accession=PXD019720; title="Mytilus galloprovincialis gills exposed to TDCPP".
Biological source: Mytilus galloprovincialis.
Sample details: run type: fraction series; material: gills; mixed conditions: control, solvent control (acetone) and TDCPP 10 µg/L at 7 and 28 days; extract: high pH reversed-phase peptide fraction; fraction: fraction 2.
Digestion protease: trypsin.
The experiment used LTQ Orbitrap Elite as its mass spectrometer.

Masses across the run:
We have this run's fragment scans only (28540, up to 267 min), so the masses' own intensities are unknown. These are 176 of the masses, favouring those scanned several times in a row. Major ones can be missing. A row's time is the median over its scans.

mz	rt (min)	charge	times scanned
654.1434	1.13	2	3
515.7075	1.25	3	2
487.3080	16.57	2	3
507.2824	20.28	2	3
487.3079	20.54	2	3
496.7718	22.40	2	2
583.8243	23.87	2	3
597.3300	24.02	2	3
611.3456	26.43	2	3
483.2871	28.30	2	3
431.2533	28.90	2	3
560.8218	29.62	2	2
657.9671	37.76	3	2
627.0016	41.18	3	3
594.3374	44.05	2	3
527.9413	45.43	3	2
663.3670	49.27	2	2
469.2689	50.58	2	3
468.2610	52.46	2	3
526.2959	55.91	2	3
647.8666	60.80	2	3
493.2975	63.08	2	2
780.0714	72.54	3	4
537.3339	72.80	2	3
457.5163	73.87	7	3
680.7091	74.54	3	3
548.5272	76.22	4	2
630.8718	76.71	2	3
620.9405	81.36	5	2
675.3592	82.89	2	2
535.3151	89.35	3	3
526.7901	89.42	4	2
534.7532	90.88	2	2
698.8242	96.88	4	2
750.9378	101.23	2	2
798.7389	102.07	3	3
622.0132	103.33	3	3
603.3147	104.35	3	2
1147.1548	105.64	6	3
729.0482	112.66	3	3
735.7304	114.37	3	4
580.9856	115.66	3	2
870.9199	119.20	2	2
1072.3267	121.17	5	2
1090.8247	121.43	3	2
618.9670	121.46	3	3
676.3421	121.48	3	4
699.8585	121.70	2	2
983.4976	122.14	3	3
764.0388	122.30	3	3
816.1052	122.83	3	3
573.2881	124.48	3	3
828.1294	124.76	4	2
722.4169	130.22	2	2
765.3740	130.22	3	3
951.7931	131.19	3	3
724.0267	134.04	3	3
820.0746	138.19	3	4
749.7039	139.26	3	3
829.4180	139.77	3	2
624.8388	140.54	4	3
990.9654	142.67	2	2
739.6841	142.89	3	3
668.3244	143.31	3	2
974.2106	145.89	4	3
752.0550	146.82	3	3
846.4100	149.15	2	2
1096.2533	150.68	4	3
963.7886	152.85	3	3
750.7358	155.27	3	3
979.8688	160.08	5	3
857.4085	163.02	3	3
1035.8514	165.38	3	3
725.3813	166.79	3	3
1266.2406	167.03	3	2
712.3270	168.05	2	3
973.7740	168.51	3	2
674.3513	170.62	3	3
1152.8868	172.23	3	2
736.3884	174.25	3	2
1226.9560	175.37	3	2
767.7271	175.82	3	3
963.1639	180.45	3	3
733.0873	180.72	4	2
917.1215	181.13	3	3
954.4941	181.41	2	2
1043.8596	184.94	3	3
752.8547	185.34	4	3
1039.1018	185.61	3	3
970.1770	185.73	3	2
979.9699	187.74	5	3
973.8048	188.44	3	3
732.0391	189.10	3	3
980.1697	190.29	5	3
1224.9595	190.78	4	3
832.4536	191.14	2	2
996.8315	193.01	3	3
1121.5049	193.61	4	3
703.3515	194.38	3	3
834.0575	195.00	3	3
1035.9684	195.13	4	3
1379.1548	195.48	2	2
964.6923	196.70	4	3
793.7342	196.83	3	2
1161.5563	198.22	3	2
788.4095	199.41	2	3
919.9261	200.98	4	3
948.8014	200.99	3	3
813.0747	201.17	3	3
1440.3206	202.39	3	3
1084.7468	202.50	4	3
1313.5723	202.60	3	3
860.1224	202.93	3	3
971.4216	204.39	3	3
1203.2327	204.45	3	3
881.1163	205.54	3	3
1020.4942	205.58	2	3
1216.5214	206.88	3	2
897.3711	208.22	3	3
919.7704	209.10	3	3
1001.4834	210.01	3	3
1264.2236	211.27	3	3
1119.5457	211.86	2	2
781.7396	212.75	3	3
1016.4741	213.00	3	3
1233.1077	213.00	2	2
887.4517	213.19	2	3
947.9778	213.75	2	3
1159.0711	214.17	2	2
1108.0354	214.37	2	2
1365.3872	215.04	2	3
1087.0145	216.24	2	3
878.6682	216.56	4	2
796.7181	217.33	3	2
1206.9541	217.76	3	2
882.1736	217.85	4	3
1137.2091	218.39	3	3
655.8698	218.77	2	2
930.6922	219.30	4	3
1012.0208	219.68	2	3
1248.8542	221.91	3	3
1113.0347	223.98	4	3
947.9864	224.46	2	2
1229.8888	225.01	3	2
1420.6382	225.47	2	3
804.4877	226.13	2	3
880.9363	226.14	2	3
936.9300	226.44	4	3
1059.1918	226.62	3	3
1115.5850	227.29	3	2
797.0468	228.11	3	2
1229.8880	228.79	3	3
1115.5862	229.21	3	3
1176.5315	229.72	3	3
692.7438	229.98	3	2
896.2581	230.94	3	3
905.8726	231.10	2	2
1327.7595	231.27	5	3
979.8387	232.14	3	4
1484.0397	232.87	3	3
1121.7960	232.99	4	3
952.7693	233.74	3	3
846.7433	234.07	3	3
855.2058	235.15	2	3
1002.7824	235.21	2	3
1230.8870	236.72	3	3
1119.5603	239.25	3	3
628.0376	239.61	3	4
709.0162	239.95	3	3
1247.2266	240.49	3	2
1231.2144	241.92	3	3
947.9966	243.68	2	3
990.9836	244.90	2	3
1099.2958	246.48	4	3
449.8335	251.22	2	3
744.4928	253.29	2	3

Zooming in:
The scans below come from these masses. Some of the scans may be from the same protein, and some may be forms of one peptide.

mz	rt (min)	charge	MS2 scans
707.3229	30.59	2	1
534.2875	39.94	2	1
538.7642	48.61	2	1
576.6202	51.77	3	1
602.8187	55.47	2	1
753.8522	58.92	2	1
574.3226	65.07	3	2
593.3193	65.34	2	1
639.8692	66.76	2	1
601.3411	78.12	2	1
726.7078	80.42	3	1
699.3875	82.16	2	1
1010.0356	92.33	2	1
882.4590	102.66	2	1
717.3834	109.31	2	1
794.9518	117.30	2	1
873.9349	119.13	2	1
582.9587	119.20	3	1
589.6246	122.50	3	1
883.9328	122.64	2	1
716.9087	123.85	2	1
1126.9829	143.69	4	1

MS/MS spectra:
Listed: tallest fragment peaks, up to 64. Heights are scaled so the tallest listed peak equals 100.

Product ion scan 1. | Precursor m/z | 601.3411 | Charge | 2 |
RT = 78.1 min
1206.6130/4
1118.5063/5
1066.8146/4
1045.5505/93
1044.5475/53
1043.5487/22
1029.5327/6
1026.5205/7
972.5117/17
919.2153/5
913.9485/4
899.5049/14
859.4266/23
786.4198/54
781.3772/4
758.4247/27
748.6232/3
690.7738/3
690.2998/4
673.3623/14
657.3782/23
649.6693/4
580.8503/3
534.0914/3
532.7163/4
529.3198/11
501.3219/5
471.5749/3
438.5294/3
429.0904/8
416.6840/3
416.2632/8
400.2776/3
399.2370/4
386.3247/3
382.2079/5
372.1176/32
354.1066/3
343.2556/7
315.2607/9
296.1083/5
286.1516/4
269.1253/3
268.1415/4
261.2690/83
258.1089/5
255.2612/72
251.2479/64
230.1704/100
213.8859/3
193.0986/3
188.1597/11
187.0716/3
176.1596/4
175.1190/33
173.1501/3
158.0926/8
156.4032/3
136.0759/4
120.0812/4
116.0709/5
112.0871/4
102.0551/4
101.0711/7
Peak annotations:
mz,ion
175.1190,y1 +R
416.2632,y3 +LQ
673.3623,y6 +AGE
859.4266,y8 +GE
343.2556,b1 +(+229.16)-L
400.2776,b2 +G
529.3198,b3 +E
657.3782,b5 +AG
786.4198,b6 +E
899.5049,b7 +L
158.0926,y1-NH3
286.1516,y2-NH3
399.2370,y3-NH3
315.2607,a1
501.3219,a3
758.4247,a6
258.1089,internal GEA
101.0711,Imm-Q
102.0551,Imm-E
112.0871,Imm-R-NH3
230.1704,tag ion
Candidate: (+229.16)-LGEAGELQR (confidence 0.99)
Protein: Spectrin beta chain (MGAL_10B079156, A0A8B6DD73)

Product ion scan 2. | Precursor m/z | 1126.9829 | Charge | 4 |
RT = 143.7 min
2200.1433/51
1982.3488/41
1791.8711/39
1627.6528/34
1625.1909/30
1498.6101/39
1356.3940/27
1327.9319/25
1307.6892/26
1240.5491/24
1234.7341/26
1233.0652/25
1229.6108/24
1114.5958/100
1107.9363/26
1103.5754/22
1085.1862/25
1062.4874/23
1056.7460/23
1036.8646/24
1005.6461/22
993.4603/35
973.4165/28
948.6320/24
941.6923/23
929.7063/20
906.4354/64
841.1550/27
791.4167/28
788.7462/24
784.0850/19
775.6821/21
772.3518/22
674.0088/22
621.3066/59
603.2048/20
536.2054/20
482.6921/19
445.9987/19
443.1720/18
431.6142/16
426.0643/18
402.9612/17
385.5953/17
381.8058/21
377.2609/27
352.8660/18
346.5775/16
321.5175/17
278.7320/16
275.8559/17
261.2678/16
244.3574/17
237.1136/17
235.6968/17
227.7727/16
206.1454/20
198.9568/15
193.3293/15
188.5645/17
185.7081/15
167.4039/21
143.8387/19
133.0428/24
Peak annotations:
mz,ion
1114.5958,y7
1229.6108,y8 +D
621.3066,b3 +(+229.16)-DFE
791.4167,b5 +IG
906.4354,b6 +D
993.4603,b7 +S
1240.5491,b9 +SC(+57.02)
1498.6101,b11 +EE
1627.6528,b12 +E
1062.4874,b8-H2O
133.0428,Imm-C(cam)
Candidate: (+229.16)-DFEIGDSSC(+57.02)EEEC(+57.02)IPGC(+57.02)QC(+57.02)PDGEFLDDHGEC(+57.02)VK(+229.16)R (confidence 0.90)
Protein: SCO-spondin (MGAL_10B040589, A0A8B6DPQ0)

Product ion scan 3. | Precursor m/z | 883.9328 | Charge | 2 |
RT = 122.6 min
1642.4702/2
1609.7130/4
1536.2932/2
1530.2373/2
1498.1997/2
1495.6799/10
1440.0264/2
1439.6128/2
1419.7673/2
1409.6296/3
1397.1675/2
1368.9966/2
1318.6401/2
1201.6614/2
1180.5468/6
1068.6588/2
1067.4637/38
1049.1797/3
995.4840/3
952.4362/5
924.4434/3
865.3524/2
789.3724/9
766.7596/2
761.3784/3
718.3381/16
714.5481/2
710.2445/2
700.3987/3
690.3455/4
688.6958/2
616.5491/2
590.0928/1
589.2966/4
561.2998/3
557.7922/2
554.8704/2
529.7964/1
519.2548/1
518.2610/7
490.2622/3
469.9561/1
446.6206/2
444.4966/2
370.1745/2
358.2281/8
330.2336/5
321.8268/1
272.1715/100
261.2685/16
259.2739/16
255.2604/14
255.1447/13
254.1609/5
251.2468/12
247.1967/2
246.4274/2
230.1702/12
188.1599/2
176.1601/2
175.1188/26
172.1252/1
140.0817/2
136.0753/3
Peak annotations:
mz,ion
175.1188,y1 +R
272.1715,y2 +P
700.3987,y6
1409.6296,y12
358.2281,b1 +(+229.16)-Q
518.2610,b2 +C(+57.02)
589.2966,b3 +A
718.3381,b4 +E
789.3724,b5 +A
952.4362,b6 +Y
1067.4637,b7 +D
1180.5468,b8 +I
1495.6799,b11 +LSD
254.1609,y2-H2O
255.1447,y2-NH3
370.1745,y3-NH3
330.2336,a1
490.2622,a2
561.2998,a3
690.3455,a4
761.3784,a5
924.4434,a6
136.0753,Imm-Y
230.1702,tag ion
Candidate: (+229.16)-QC(+57.02)AEAYDILSDPR (confidence 0.99)
Protein: DnaJ homolog subfamily B member 13 (MGAL_10B056970, A0A8B6DBX9)

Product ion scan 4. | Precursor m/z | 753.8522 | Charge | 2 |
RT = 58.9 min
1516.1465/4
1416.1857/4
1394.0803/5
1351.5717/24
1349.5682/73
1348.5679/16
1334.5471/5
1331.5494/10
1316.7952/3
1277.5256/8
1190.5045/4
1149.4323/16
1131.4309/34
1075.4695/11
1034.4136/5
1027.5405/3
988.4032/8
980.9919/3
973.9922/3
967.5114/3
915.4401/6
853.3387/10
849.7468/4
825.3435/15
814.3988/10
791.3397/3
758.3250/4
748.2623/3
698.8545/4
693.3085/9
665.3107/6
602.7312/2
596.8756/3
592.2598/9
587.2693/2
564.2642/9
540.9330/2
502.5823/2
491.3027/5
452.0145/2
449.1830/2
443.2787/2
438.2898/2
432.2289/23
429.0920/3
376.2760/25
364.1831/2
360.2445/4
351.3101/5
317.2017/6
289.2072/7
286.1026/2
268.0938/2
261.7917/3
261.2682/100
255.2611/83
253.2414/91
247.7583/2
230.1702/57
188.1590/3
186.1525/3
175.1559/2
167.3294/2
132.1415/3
Peak annotations:
mz,ion
376.2760,y1 +K(+229.16)
491.3027,y2 +D
814.3988,y4 +C(+57.02)Y
915.4401,y5 +T
1075.4695,y6 +C(+57.02)
1190.5045,y7 +D
317.2017,b1 +(+229.16)-S
432.2289,b2 +D
592.2598,b3 +C(+57.02)
693.3085,b4 +T
853.3387,b5 +C(+57.02)
1131.4309,b7 +YD
289.2072,a1
564.2642,a3
665.3107,a4
825.3435,a5
230.1702,tag ion
Candidate: (+229.16)-SDC(+57.02)TC(+57.02)YDK(+229.16) (confidence 0.99)
Protein: SCO-spondin (MGAL_10B040589, A0A8B6DPQ0)

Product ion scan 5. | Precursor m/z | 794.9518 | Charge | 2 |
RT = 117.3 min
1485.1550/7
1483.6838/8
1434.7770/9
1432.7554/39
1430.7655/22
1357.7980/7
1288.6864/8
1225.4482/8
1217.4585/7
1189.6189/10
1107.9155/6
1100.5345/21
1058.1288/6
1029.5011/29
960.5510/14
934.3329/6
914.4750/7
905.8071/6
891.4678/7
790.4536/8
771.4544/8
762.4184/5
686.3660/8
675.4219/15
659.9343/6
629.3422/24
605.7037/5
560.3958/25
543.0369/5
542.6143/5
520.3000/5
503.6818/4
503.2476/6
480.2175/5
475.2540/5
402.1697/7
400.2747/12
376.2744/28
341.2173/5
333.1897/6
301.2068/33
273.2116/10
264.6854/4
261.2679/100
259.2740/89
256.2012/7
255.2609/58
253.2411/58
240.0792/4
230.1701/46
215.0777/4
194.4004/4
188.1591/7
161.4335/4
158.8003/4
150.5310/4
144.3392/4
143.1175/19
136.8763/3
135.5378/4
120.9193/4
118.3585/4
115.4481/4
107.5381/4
Peak annotations:
mz,ion
376.2744,y1 +K(+229.16)
560.3958,y3 +AL
675.4219,y4 +D
790.4536,y5 +D
960.5510,y7 +GL
1189.6189,y9 +ND
1288.6864,y10 +V
301.2068,b1 +(+229.16)-A
400.2747,b2 +V
629.3422,b4 +ND
686.3660,b5 +G
914.4750,b7 +LD
1029.5011,b8 +D
1100.5345,b9 +A
273.2116,a1
230.1701,tag ion
Candidate: (+229.16)-AVNDGLDDALK(+229.16) (confidence 0.99)
Protein: Tetraspanin (MGAL_10B025636, A0A8B6CPR0)

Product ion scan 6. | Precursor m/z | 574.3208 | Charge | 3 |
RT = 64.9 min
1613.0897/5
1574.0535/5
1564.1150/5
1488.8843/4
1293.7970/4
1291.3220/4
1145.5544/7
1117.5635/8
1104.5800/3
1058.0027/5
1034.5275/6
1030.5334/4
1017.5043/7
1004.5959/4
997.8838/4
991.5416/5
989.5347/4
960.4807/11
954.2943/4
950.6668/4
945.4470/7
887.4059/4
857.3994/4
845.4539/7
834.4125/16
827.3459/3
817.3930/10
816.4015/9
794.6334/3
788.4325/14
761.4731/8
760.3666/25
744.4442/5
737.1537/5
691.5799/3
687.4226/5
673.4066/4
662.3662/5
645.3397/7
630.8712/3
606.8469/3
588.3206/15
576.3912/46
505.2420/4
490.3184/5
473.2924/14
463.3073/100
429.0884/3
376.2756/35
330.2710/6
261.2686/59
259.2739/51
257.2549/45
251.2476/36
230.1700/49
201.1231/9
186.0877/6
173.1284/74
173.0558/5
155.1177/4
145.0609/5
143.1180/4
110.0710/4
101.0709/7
Peak annotations:
mz,ion
376.2756,y1 +K(+229.16)
463.3073,y2 +S
576.3912,y3 +I
761.4731,y5 +GQ
201.1231,b2 +SI
673.4066,b4 +DK(+229.16)
788.4325,b5 +D
845.4539,b6 +G
960.4807,b7 +D
1017.5043,b8 +G
1145.5544,b9 +Q
687.4226,y4-NH3
744.4442,y5-NH3
1030.5334,y8-H2O
173.1284,a2
1117.5635,a9
145.0609,internal DG-CO
173.0558,internal DG
186.0877,internal GQ
473.2924,internal DK(+229.16)
588.3206,internal DK(+229.16)D
645.3397,internal DK(+229.16)DG
101.0709,Imm-Q
230.1700,tag ion
Candidate: SIDK(+229.16)DGDGQISK(+229.16) (confidence 0.99)
Protein: Sulfhydryl light chain (MGAL_10B003648, A0A8B6FBT9)

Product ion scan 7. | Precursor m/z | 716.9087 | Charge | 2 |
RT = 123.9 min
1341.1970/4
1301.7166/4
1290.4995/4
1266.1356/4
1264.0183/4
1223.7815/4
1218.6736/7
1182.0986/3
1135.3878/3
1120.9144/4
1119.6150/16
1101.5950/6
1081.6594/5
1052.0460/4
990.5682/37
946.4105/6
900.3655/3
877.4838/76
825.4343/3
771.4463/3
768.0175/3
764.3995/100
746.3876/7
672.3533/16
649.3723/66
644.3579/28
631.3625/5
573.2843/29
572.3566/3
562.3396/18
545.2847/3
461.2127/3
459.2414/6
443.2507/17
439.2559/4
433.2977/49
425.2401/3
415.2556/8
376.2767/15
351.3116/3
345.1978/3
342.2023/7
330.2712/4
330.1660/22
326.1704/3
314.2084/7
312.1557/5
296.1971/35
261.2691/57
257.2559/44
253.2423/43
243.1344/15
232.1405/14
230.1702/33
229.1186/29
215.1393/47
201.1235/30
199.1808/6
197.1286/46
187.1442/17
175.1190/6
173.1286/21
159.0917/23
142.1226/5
Peak annotations:
mz,ion
376.2767,y1 +K(+229.16)
433.2977,y2 +G
562.3396,y3 +E
649.3723,y4 +S
764.3995,y5 +D
877.4838,y6 +L
990.5682,y7 +L
1119.6150,y8 +E
1218.6736,y9 +V
215.1393,b2 +IT
314.2084,b3 +V
443.2507,b4 +E
631.3625,y4-H2O
746.3876,y5-H2O
1101.5950,y8-H2O
1301.7166,y10-H2O
197.1286,b2-H2O
296.1971,b3-H2O
425.2401,b4-H2O
187.1442,a2
415.2556,a4
173.1286,internal TV-CO
201.1235,internal TV
229.1186,internal VE
243.1344,internal EL
312.1557,internal TVE-H2O
330.1660,internal TVE
342.2023,internal VEL
230.1702,tag ion
Candidate: ITVELLDSEGK(+229.16) (confidence 0.99)
Protein: SCO-spondin (MGAL_10B040589, A0A8B6DPQ0)

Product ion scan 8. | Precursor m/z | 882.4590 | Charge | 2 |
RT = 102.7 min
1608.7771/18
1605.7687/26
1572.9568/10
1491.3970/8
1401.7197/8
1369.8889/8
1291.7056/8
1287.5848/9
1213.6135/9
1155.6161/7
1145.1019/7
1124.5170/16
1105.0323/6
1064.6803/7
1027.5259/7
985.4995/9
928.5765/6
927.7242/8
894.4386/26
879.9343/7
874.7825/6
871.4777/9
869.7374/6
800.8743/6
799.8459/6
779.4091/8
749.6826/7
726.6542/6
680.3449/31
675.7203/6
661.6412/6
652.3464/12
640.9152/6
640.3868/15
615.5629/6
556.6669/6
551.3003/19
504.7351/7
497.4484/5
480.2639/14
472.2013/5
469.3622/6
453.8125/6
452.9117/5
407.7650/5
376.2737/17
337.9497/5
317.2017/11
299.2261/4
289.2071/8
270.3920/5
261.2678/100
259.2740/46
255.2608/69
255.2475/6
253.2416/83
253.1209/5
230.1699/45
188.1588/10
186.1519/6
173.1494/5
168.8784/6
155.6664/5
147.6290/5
Peak annotations:
mz,ion
376.2737,y1 +K(+229.16)
640.3868,y3 +YT
985.4995,y6 +DTE
1213.6135,y8 +EV
317.2017,b1 +(+229.16)-S
480.2639,b2 +Y
551.3003,b3 +A
680.3449,b4 +E
779.4091,b5 +V
894.4386,b6 +D
1124.5170,b8 +TE
1287.5848,b9 +Y
289.2071,a1
652.3464,a4
230.1699,tag ion
Candidate: (+229.16)-SYAEVDTEYTK(+229.16) (confidence 0.99)
Protein: TNF ligand-like 1 (A0A0C5PIY0)

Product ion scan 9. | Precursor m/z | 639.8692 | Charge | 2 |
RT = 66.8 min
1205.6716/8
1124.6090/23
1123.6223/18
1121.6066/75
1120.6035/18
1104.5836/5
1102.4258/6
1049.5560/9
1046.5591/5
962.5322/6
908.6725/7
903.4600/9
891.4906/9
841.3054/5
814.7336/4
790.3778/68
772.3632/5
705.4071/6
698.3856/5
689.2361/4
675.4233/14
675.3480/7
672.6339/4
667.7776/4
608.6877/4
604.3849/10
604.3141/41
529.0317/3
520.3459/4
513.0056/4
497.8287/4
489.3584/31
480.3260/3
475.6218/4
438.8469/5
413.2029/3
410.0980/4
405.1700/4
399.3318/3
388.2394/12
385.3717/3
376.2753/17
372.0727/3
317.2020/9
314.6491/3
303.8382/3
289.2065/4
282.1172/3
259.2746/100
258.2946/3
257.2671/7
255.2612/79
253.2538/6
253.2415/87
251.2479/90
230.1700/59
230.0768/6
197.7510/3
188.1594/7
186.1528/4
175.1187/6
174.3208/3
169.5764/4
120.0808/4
Peak annotations:
mz,ion
376.2753,y1 +K(+229.16)
489.3584,y2 +I
604.3849,y3 +D
675.4233,y4 +A
891.4906,y6 +TD
962.5322,y7 +A
317.2020,b1 +(+229.16)-S
388.2394,b2 +A
604.3141,b4 +TD
675.3480,b5 +A
790.3778,b6 +D
903.4600,b7 +I
772.3632,b6-H2O
289.2065,a1
230.1700,tag ion
Candidate: (+229.16)-SATDADIK(+229.16) (confidence 0.99)
Protein: DnaJ homolog subfamily B member 13 (MGAL_10B056970, A0A8B6DBX9)

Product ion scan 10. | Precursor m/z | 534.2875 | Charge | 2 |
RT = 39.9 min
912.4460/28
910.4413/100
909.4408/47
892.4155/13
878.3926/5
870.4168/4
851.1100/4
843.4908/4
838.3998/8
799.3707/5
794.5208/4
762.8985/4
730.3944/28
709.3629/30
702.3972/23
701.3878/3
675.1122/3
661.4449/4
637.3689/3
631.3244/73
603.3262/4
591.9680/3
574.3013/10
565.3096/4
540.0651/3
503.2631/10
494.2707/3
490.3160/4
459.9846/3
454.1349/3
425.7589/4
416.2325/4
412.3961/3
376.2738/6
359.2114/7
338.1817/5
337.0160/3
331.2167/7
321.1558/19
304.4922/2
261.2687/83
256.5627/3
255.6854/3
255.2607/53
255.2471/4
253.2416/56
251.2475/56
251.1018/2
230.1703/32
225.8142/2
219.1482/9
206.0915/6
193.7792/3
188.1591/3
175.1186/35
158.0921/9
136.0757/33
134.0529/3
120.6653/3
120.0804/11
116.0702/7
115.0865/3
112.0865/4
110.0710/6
Peak annotations:
mz,ion
175.1186,y1 +R
338.1817,y2 +Y
494.2707,y4 +GV
565.3096,y5 +A
709.3629,y7 +GS
359.2114,b1 +(+229.16)-E
416.2325,b2 +G
503.2631,b3 +S
574.3013,b4 +A
631.3244,b5 +G
730.3944,b6 +V
158.0921,y1-NH3
321.1558,y2-NH3
331.2167,a1
603.3262,a5
702.3972,a6
112.0865,Imm-R-NH3
136.0757,Imm-Y
230.1703,tag ion
Candidate: (+229.16)-EGSAGVYR (confidence 0.99)
Protein: Sulfotransferase domain-containing protein (MGAL_10B039378, A0A8B6GB56)

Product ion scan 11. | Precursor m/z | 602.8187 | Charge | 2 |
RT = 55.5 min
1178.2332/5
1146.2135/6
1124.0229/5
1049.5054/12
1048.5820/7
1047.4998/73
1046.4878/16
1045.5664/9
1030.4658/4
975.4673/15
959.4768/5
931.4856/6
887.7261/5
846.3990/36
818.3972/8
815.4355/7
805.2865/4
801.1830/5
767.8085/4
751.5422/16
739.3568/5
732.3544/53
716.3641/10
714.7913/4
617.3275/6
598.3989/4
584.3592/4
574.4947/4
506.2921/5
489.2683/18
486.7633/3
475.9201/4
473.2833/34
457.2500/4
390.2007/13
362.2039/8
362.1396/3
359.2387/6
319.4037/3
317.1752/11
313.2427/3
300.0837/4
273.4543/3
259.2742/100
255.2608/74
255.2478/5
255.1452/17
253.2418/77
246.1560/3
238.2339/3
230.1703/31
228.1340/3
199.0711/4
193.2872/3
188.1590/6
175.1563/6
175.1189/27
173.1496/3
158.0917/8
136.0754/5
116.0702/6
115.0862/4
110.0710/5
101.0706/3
Peak annotations:
mz,ion
175.1189,y1 +R
246.1560,y2 +A
359.2387,y3 +L
473.2833,y4 +N
716.3641,y6 +QD
815.4355,y7 +V
390.2007,b1 +(+229.16)-C(+57.02)
489.2683,b2 +V
617.3275,b3 +Q
732.3544,b4 +D
846.3990,b5 +N
959.4768,b6 +L
158.0917,y1-NH3
362.2039,a1
818.3972,a5
931.4856,a6
101.0706,Imm-Q
230.1703,tag ion
Candidate: (+229.16)-C(+57.02)VQDNLAR (confidence 0.99)
Protein: SCO-spondin (MGAL_10B040589, A0A8B6DPQ0)

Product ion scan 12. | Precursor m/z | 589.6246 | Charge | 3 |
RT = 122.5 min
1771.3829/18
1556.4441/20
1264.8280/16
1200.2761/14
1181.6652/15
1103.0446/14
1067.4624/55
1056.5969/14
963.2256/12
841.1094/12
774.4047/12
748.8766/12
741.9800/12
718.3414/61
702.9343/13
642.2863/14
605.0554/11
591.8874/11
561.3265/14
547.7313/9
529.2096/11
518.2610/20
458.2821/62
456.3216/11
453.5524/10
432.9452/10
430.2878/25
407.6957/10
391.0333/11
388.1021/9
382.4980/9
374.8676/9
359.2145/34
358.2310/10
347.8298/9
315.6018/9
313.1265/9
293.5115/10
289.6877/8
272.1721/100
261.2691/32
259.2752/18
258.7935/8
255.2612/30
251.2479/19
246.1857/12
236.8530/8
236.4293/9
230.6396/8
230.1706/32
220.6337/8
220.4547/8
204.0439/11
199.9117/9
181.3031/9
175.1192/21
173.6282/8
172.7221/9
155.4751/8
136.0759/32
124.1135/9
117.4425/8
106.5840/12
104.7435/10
The same neutral mass as scan 3, at another charge and at about the same time. The peaks in common include that scan's b1, b2, b4, b7, y1 and y2.
Peak annotations:
mz,ion
175.1192,y1 +R
272.1721,y2 +P
358.2310,b1 +(+229.16)-Q
518.2610,b2 +C(+57.02)
718.3414,b4 +AE
1067.4624,b7 +AYD
136.0759,Imm-Y
230.1706,tag ion
Candidate: (+229.16)-QC(+57.02)AEAYDILSDPR (confidence 0.98)
Protein: DnaJ homolog subfamily B member 13 (MGAL_10B056970, A0A8B6DBX9)

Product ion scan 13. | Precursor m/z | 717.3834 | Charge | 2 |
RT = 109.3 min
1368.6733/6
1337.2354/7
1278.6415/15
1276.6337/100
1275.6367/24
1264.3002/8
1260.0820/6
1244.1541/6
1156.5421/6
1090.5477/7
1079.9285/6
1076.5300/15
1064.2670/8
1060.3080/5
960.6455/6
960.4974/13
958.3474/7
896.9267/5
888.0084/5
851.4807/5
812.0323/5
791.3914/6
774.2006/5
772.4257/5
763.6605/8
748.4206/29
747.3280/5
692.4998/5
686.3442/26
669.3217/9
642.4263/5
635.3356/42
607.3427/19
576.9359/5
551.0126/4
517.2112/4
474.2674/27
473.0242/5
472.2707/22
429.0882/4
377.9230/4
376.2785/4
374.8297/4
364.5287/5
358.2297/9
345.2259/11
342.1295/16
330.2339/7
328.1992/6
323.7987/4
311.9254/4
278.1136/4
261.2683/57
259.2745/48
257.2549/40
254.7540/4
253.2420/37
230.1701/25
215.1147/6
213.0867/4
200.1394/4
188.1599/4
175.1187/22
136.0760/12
Peak annotations:
mz,ion
175.1187,y1 +R
345.2259,y3 +LG
474.2674,y4 +E
686.3442,y6 +PD
1076.5300,y9 +NYI
358.2297,b1 +(+229.16)-Q
472.2707,b2 +N
635.3356,b3 +Y
748.4206,b4 +I
960.4974,b6 +PD
215.1147,y2-NH3
328.1992,y3-NH3
669.3217,y6-NH3
330.2339,a1
607.3427,a3
342.1295,internal PDE
136.0760,Imm-Y
230.1701,tag ion
Candidate: (+229.16)-QNYIPDELGR (confidence 0.99)
Protein: Spectrin beta chain (MGAL_10B079156, A0A8B6DD73)

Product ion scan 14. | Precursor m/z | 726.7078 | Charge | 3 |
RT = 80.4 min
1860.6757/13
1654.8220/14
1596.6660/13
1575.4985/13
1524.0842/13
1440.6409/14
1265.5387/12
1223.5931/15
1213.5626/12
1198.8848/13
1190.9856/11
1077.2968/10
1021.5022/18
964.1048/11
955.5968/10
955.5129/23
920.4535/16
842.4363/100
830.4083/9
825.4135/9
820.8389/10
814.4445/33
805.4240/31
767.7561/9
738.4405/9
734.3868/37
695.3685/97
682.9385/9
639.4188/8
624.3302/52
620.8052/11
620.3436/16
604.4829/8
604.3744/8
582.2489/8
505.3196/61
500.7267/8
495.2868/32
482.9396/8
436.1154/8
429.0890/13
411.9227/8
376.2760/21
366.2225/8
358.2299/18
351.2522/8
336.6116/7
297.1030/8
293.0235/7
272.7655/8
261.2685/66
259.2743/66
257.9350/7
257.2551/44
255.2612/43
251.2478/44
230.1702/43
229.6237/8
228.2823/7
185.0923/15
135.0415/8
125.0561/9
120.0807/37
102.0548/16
Peak annotations:
mz,ion
376.2760,y1 +K(+229.16)
505.3196,y2 +E
620.3436,y3 +D
734.3868,y4 +N
805.4240,y5 +A
920.4535,y6 +D
1021.5022,y7 +T
1223.5931,y9 +TT
358.2299,b1 +(+229.16)-Q
495.2868,b2 +H
624.3302,b3 +E
695.3685,b4 +A
842.4363,b5 +F
955.5129,b6 +I
825.4135,b5-NH3
814.4445,a5
102.0548,Imm-E
120.0807,Imm-F
230.1702,tag ion
Candidate: (+229.16)-QHEAFITTTDANDEK(+229.16) (confidence 0.99)
Protein: Spectrin beta chain (MGAL_10B079156, A0A8B6DD73)

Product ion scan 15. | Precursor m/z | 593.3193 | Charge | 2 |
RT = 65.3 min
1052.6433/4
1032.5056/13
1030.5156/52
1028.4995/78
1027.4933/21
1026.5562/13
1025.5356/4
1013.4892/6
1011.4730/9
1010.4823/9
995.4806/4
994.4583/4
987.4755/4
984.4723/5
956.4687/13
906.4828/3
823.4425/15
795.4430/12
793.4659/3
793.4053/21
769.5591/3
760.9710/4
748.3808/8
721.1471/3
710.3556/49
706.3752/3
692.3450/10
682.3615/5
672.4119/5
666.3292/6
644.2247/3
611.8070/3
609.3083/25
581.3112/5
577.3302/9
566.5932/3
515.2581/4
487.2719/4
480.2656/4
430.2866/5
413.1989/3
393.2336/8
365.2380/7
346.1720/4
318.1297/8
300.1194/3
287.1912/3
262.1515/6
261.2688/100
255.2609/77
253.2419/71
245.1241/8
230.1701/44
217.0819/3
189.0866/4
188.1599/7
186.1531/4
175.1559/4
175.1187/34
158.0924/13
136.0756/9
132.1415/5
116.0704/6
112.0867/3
Peak annotations:
mz,ion
175.1187,y1 +R
262.1515,y2 +S
577.3302,y5 +TLT
706.3752,y6 +E
793.4053,y7 +S
393.2336,b1 +(+229.16)-Y
480.2656,b2 +S
609.3083,b3 +E
710.3556,b4 +T
823.4425,b5 +L
158.0924,y1-NH3
245.1241,y2-NH3
346.1720,y3-NH3
692.3450,b4-H2O
906.4828,b6-H2O
365.2380,a1
581.3112,a3
682.3615,a4
795.4430,a5
300.1194,internal SET-H2O
318.1297,internal SET
112.0867,Imm-R-NH3
136.0756,Imm-Y
230.1701,tag ion
Candidate: (+229.16)-YSETLTSR (confidence 0.99)
Protein: Dynein regulatry complex protein 1 (MGAL_10B004609, A0A8B6DGU4)

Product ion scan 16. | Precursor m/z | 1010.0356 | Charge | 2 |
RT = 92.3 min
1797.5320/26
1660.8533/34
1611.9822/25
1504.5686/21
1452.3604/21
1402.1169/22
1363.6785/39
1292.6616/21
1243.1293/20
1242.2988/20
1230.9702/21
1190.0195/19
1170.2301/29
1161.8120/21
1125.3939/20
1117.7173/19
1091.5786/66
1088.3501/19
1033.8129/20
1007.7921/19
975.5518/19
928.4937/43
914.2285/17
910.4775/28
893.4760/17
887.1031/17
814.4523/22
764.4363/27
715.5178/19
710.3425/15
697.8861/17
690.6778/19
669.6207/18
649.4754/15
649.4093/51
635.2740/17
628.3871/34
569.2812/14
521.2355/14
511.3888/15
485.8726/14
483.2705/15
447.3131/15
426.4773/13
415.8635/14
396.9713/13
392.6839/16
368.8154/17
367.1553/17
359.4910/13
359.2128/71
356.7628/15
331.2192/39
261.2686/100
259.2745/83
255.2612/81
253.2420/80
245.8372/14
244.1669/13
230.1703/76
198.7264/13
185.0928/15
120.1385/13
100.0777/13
Peak annotations:
mz,ion
447.3131,y2 +AK(+229.16)
649.4093,y4 +TT
764.4363,y5 +D
893.4760,y6 +E
1091.5786,y8 +PT
1292.6616,y10 +SN
1363.6785,y11 +A
1660.8533,y14 +PSI
359.2128,b1 +(+229.16)-E
814.4523,b6
928.4937,b7 +N
910.4775,b7-H2O
331.2192,a1
230.1703,tag ion
Candidate: (+229.16)-EPSIASNPTEDTTAK(+229.16) (confidence 0.99)
Protein: SCO-spondin (MGAL_10B040589, A0A8B6DPQ0)

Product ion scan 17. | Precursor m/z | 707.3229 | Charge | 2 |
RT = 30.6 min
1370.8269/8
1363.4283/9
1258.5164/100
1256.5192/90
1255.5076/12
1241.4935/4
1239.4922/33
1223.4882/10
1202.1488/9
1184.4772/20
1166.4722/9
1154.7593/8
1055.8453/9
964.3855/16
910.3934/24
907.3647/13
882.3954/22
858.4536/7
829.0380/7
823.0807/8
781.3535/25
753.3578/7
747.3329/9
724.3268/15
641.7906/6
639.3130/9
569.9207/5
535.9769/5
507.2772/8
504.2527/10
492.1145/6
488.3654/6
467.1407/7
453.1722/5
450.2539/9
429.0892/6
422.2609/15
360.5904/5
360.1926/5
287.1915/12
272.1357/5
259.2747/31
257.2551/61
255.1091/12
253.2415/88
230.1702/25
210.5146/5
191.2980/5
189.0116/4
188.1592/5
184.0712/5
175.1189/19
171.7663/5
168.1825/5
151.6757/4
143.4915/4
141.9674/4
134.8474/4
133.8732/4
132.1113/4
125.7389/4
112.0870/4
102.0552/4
Peak annotations:
mz,ion
175.1189,y1 +R
504.2527,y4 +TNN
747.3329,y7 +GGE
907.3647,y8 +C(+57.02)
964.3855,y9 +G
287.1915,b1 +(+229.16)-G
450.2539,b2 +Y
507.2772,b3 +G
724.3268,b5 +C(+57.02)G
781.3535,b6 +G
910.3934,b7 +E
272.1357,y2-NH3
422.2609,a2
753.3578,a6
882.3954,a7
102.0552,Imm-E
112.0870,Imm-R-NH3
230.1702,tag ion
Candidate: (+229.16)-GYGC(+57.02)GGETNNR (confidence 0.99)
Protein: MAM domain-containing protein (MGAL_10B081877, A0A8B6DC97)

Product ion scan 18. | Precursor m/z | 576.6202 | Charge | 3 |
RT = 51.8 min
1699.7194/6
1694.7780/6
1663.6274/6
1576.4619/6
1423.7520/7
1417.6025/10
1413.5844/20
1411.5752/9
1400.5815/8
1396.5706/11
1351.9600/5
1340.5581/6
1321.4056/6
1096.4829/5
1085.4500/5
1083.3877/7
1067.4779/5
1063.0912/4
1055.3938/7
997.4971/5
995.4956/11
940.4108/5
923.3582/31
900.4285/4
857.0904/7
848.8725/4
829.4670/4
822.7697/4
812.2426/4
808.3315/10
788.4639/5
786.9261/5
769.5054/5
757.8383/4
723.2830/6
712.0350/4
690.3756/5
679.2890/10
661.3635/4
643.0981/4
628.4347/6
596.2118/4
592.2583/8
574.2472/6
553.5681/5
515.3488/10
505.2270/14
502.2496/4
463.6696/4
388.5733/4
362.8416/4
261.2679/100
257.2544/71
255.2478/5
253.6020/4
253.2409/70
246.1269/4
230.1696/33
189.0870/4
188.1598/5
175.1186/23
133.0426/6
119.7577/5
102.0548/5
Peak annotations:
mz,ion
175.1186,y1 +R
505.2270,b2 +(+229.16)-C(+57.02)D
592.2583,b3 +S
679.2890,b4 +S
808.3315,b5 +E
923.3582,b6 +D
1083.3877,b7 +C(+57.02)
515.3488,y2-NH3
628.4347,y3-NH3
788.4639,y4-NH3
574.2472,b3-H2O
1055.3938,a7
102.0548,Imm-E
133.0426,Imm-C(cam)
230.1696,tag ion
Candidate: (+229.16)-C(+57.02)DSSEDC(+57.02)LK(+229.16)R (confidence 0.95)
Protein: SCO-spondin (MGAL_10B040589, A0A8B6DPQ0)

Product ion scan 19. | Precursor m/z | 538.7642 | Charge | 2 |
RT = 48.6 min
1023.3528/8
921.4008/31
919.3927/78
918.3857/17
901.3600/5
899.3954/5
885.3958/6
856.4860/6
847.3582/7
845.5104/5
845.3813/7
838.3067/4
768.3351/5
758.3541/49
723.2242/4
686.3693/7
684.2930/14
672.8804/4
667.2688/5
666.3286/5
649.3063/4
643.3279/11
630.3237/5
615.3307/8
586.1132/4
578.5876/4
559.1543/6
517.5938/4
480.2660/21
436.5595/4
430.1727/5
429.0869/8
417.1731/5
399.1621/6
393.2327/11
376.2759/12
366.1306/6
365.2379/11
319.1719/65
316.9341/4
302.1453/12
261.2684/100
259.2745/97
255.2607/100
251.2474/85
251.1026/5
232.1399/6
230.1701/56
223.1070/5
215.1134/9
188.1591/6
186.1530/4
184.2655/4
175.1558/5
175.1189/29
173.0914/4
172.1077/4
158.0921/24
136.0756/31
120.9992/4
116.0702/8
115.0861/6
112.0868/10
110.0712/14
Peak annotations:
mz,ion
175.1189,y1 +R
232.1399,y2 +G
319.1719,y3 +S
684.2930,y6 +SYD
393.2327,b1 +(+229.16)-Y
480.2660,b2 +S
643.3279,b3 +Y
758.3541,b4 +D
845.3813,b5 +S
158.0921,y1-NH3
215.1134,y2-NH3
302.1453,y3-NH3
417.1731,y4-NH3
667.2688,y6-NH3
365.2379,a1
615.3307,a3
366.1306,internal SYD
112.0868,Imm-R-NH3
136.0756,Imm-Y
230.1701,tag ion
Candidate: (+229.16)-YSYDSGR (confidence 0.99)
Protein: Uncharacterized protein (MGAL_10B050456, A0A8B6FAB5)

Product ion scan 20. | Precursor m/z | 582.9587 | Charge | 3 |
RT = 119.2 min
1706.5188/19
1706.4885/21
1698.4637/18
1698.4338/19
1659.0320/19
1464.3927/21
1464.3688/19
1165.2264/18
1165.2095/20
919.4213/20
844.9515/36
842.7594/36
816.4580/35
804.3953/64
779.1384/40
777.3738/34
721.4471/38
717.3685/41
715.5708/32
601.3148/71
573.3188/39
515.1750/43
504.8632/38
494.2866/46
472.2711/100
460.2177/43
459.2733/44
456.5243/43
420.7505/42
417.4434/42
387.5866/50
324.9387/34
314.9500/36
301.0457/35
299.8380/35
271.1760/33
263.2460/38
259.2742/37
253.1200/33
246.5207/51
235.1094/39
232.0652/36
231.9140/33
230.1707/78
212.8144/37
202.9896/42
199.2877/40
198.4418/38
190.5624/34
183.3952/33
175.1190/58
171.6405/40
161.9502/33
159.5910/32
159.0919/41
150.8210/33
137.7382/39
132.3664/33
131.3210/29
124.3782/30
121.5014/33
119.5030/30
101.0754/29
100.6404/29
Peak annotations:
mz,ion
175.1190,y1 +R
717.3685,y5
804.3953,y6 +S
919.4213,y7 +D
460.2177,y7(2+)
472.2711,b2 +(+229.16)-QN
601.3148,b3 +E
271.1760,y2-NH3
573.3188,a3
159.0919,Imm-W
230.1707,tag ion
Candidate: (+229.16)-QNELNDSWNELR (confidence 0.99)
Protein: Spectrin beta chain (MGAL_10B079156, A0A8B6DD73)

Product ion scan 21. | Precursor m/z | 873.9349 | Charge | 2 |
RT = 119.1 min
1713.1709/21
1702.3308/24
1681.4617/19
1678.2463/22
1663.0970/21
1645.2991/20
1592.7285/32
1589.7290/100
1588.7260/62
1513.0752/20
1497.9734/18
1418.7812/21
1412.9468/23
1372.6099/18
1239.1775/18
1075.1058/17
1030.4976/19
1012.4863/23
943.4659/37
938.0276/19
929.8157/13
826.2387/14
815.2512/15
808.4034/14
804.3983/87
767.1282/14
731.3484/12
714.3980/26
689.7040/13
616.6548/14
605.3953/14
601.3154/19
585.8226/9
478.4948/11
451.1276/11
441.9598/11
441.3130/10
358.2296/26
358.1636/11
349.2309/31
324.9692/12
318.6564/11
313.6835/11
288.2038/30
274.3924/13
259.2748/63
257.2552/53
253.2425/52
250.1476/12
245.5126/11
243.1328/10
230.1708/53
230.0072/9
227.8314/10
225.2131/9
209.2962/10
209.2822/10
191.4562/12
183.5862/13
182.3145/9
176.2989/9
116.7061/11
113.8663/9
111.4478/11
Peak annotations:
mz,ion
288.2038,y2 +LR
804.3983,y6
358.2296,b1 +(+229.16)-Q
601.3154,b3 +NE
714.3980,b4 +L
943.4659,b6 +ND
1030.4976,b7 +S
1372.6099,y11-NH3
1012.4863,b7-H2O
230.1708,tag ion
Candidate: (+229.16)-QNELNDSWNELR (confidence 0.99)
Protein: Spectrin beta chain (MGAL_10B079156, A0A8B6DD73)

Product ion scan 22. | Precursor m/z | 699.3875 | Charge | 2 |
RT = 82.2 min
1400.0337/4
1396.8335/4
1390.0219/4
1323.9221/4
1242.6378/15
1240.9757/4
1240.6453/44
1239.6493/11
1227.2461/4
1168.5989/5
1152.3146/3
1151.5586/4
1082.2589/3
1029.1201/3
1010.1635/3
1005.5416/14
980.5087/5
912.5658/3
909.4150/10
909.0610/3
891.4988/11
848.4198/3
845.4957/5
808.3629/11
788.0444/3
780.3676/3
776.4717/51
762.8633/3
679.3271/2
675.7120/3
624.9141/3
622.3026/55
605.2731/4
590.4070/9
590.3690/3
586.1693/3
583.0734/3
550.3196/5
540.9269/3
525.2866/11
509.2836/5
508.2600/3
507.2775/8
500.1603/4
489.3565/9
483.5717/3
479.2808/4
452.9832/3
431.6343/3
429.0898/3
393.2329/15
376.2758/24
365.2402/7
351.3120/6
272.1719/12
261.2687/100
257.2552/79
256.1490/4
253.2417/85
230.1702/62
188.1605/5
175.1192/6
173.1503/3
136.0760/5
Peak annotations:
mz,ion
376.2758,y1 +K(+229.16)
489.3565,y2 +I
590.4070,y3 +T
776.4717,y5 +GE
891.4988,y6 +N(+0.98)
1005.5416,y7 +N
393.2329,b1 +(+229.16)-Y
507.2775,b2 +N
622.3026,b3 +N(+0.98)
679.3271,b4 +G
808.3629,b5 +E
909.4150,b6 +T
605.2731,b3-NH3
365.2402,a1
479.2808,a2
780.3676,a5
136.0760,Imm-Y
230.1702,tag ion
Candidate: (+229.16)-YNN(+0.98)GETIK(+229.16) (confidence 0.99)
Protein: SCO-spondin (MGAL_10B040589, A0A8B6DPQ0)

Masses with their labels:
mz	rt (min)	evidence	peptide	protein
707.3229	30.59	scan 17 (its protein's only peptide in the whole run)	(+229.16)-GYGC(+57.02)GGETNNR	MAM domain-containing protein (A0A8B6DC97) (rests on one peptide)
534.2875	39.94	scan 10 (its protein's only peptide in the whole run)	(+229.16)-EGSAGVYR	Sulfotransferase domain-containing protein (A0A8B6GB56) (rests on one peptide)
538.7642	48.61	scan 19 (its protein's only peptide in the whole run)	(+229.16)-YSYDSGR	Uncharacterized protein (A0A8B6FAB5) (rests on one peptide)
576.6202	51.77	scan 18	(+229.16)-C(+57.02)DSSEDC(+57.02)LK(+229.16)R	SCO-spondin (A0A8B6DPQ0)
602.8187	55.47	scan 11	(+229.16)-C(+57.02)VQDNLAR	SCO-spondin (A0A8B6DPQ0)
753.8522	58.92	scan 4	(+229.16)-SDC(+57.02)TC(+57.02)YDK(+229.16)	SCO-spondin (A0A8B6DPQ0)
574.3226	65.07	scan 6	SIDK(+229.16)DGDGQISK(+229.16)	Sulfhydryl light chain (A0A8B6FBT9)
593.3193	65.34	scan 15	(+229.16)-YSETLTSR	Dynein regulatry complex protein 1 (A0A8B6DGU4)
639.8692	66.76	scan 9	(+229.16)-SATDADIK(+229.16)	DnaJ homolog subfamily B member 13 (A0A8B6DBX9)
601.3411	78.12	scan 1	(+229.16)-LGEAGELQR	Spectrin beta chain (A0A8B6DD73)
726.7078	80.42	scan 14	(+229.16)-QHEAFITTTDANDEK(+229.16)	Spectrin beta chain (A0A8B6DD73)
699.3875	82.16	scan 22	(+229.16)-YNN(+0.98)GETIK(+229.16)	SCO-spondin (A0A8B6DPQ0)
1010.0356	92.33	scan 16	(+229.16)-EPSIASNPTEDTTAK(+229.16)	SCO-spondin (A0A8B6DPQ0)
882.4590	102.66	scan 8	(+229.16)-SYAEVDTEYTK(+229.16)	TNF ligand-like 1 (A0A0C5PIY0)
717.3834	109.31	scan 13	(+229.16)-QNYIPDELGR	Spectrin beta chain (A0A8B6DD73)
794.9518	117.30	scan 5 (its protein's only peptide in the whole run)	(+229.16)-AVNDGLDDALK(+229.16)	Tetraspanin (A0A8B6CPR0) (rests on one peptide)
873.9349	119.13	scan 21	(+229.16)-QNELNDSWNELR	Spectrin beta chain (A0A8B6DD73)
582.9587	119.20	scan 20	(+229.16)-QNELNDSWNELR	Spectrin beta chain (A0A8B6DD73)
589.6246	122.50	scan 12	(+229.16)-QC(+57.02)AEAYDILSDPR	DnaJ homolog subfamily B member 13 (A0A8B6DBX9)
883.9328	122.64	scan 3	(+229.16)-QC(+57.02)AEAYDILSDPR	DnaJ homolog subfamily B member 13 (A0A8B6DBX9)
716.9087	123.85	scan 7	ITVELLDSEGK(+229.16)	SCO-spondin (A0A8B6DPQ0)
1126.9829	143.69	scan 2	(+229.16)-DFEIGDSSC(+57.02)EEEC(+57.02)IPGC(+57.02)QC(+57.02)PDGEFLDDHGEC(+57.02)VK(+229.16)R	SCO-spondin (A0A8B6DPQ0)

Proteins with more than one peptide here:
- Scans 1, 13, 14, 20 and 21: 4 peptides of Spectrin beta chain (MGAL_10B079156, A0A8B6DD73). These scans cover residues 929-940, 1057-1065, 1209-1223 and 1824-1833 of its 2388 residues.
- Scans 2, 4, 7, 11, 16, 18 and 22: 7 peptides of SCO-spondin (MGAL_10B040589, A0A8B6DPQ0). These scans cover residues 278-287, 565-572, 787-801, 839-846, 912-953 and 3713-3723 of its 4032 residues.
- Scans 3, 9 and 12: 2 peptides of DnaJ homolog subfamily B member 13 (MGAL_10B056970, A0A8B6DBX9). These scans cover residues 14-21 and 48-60 of its 317 residues.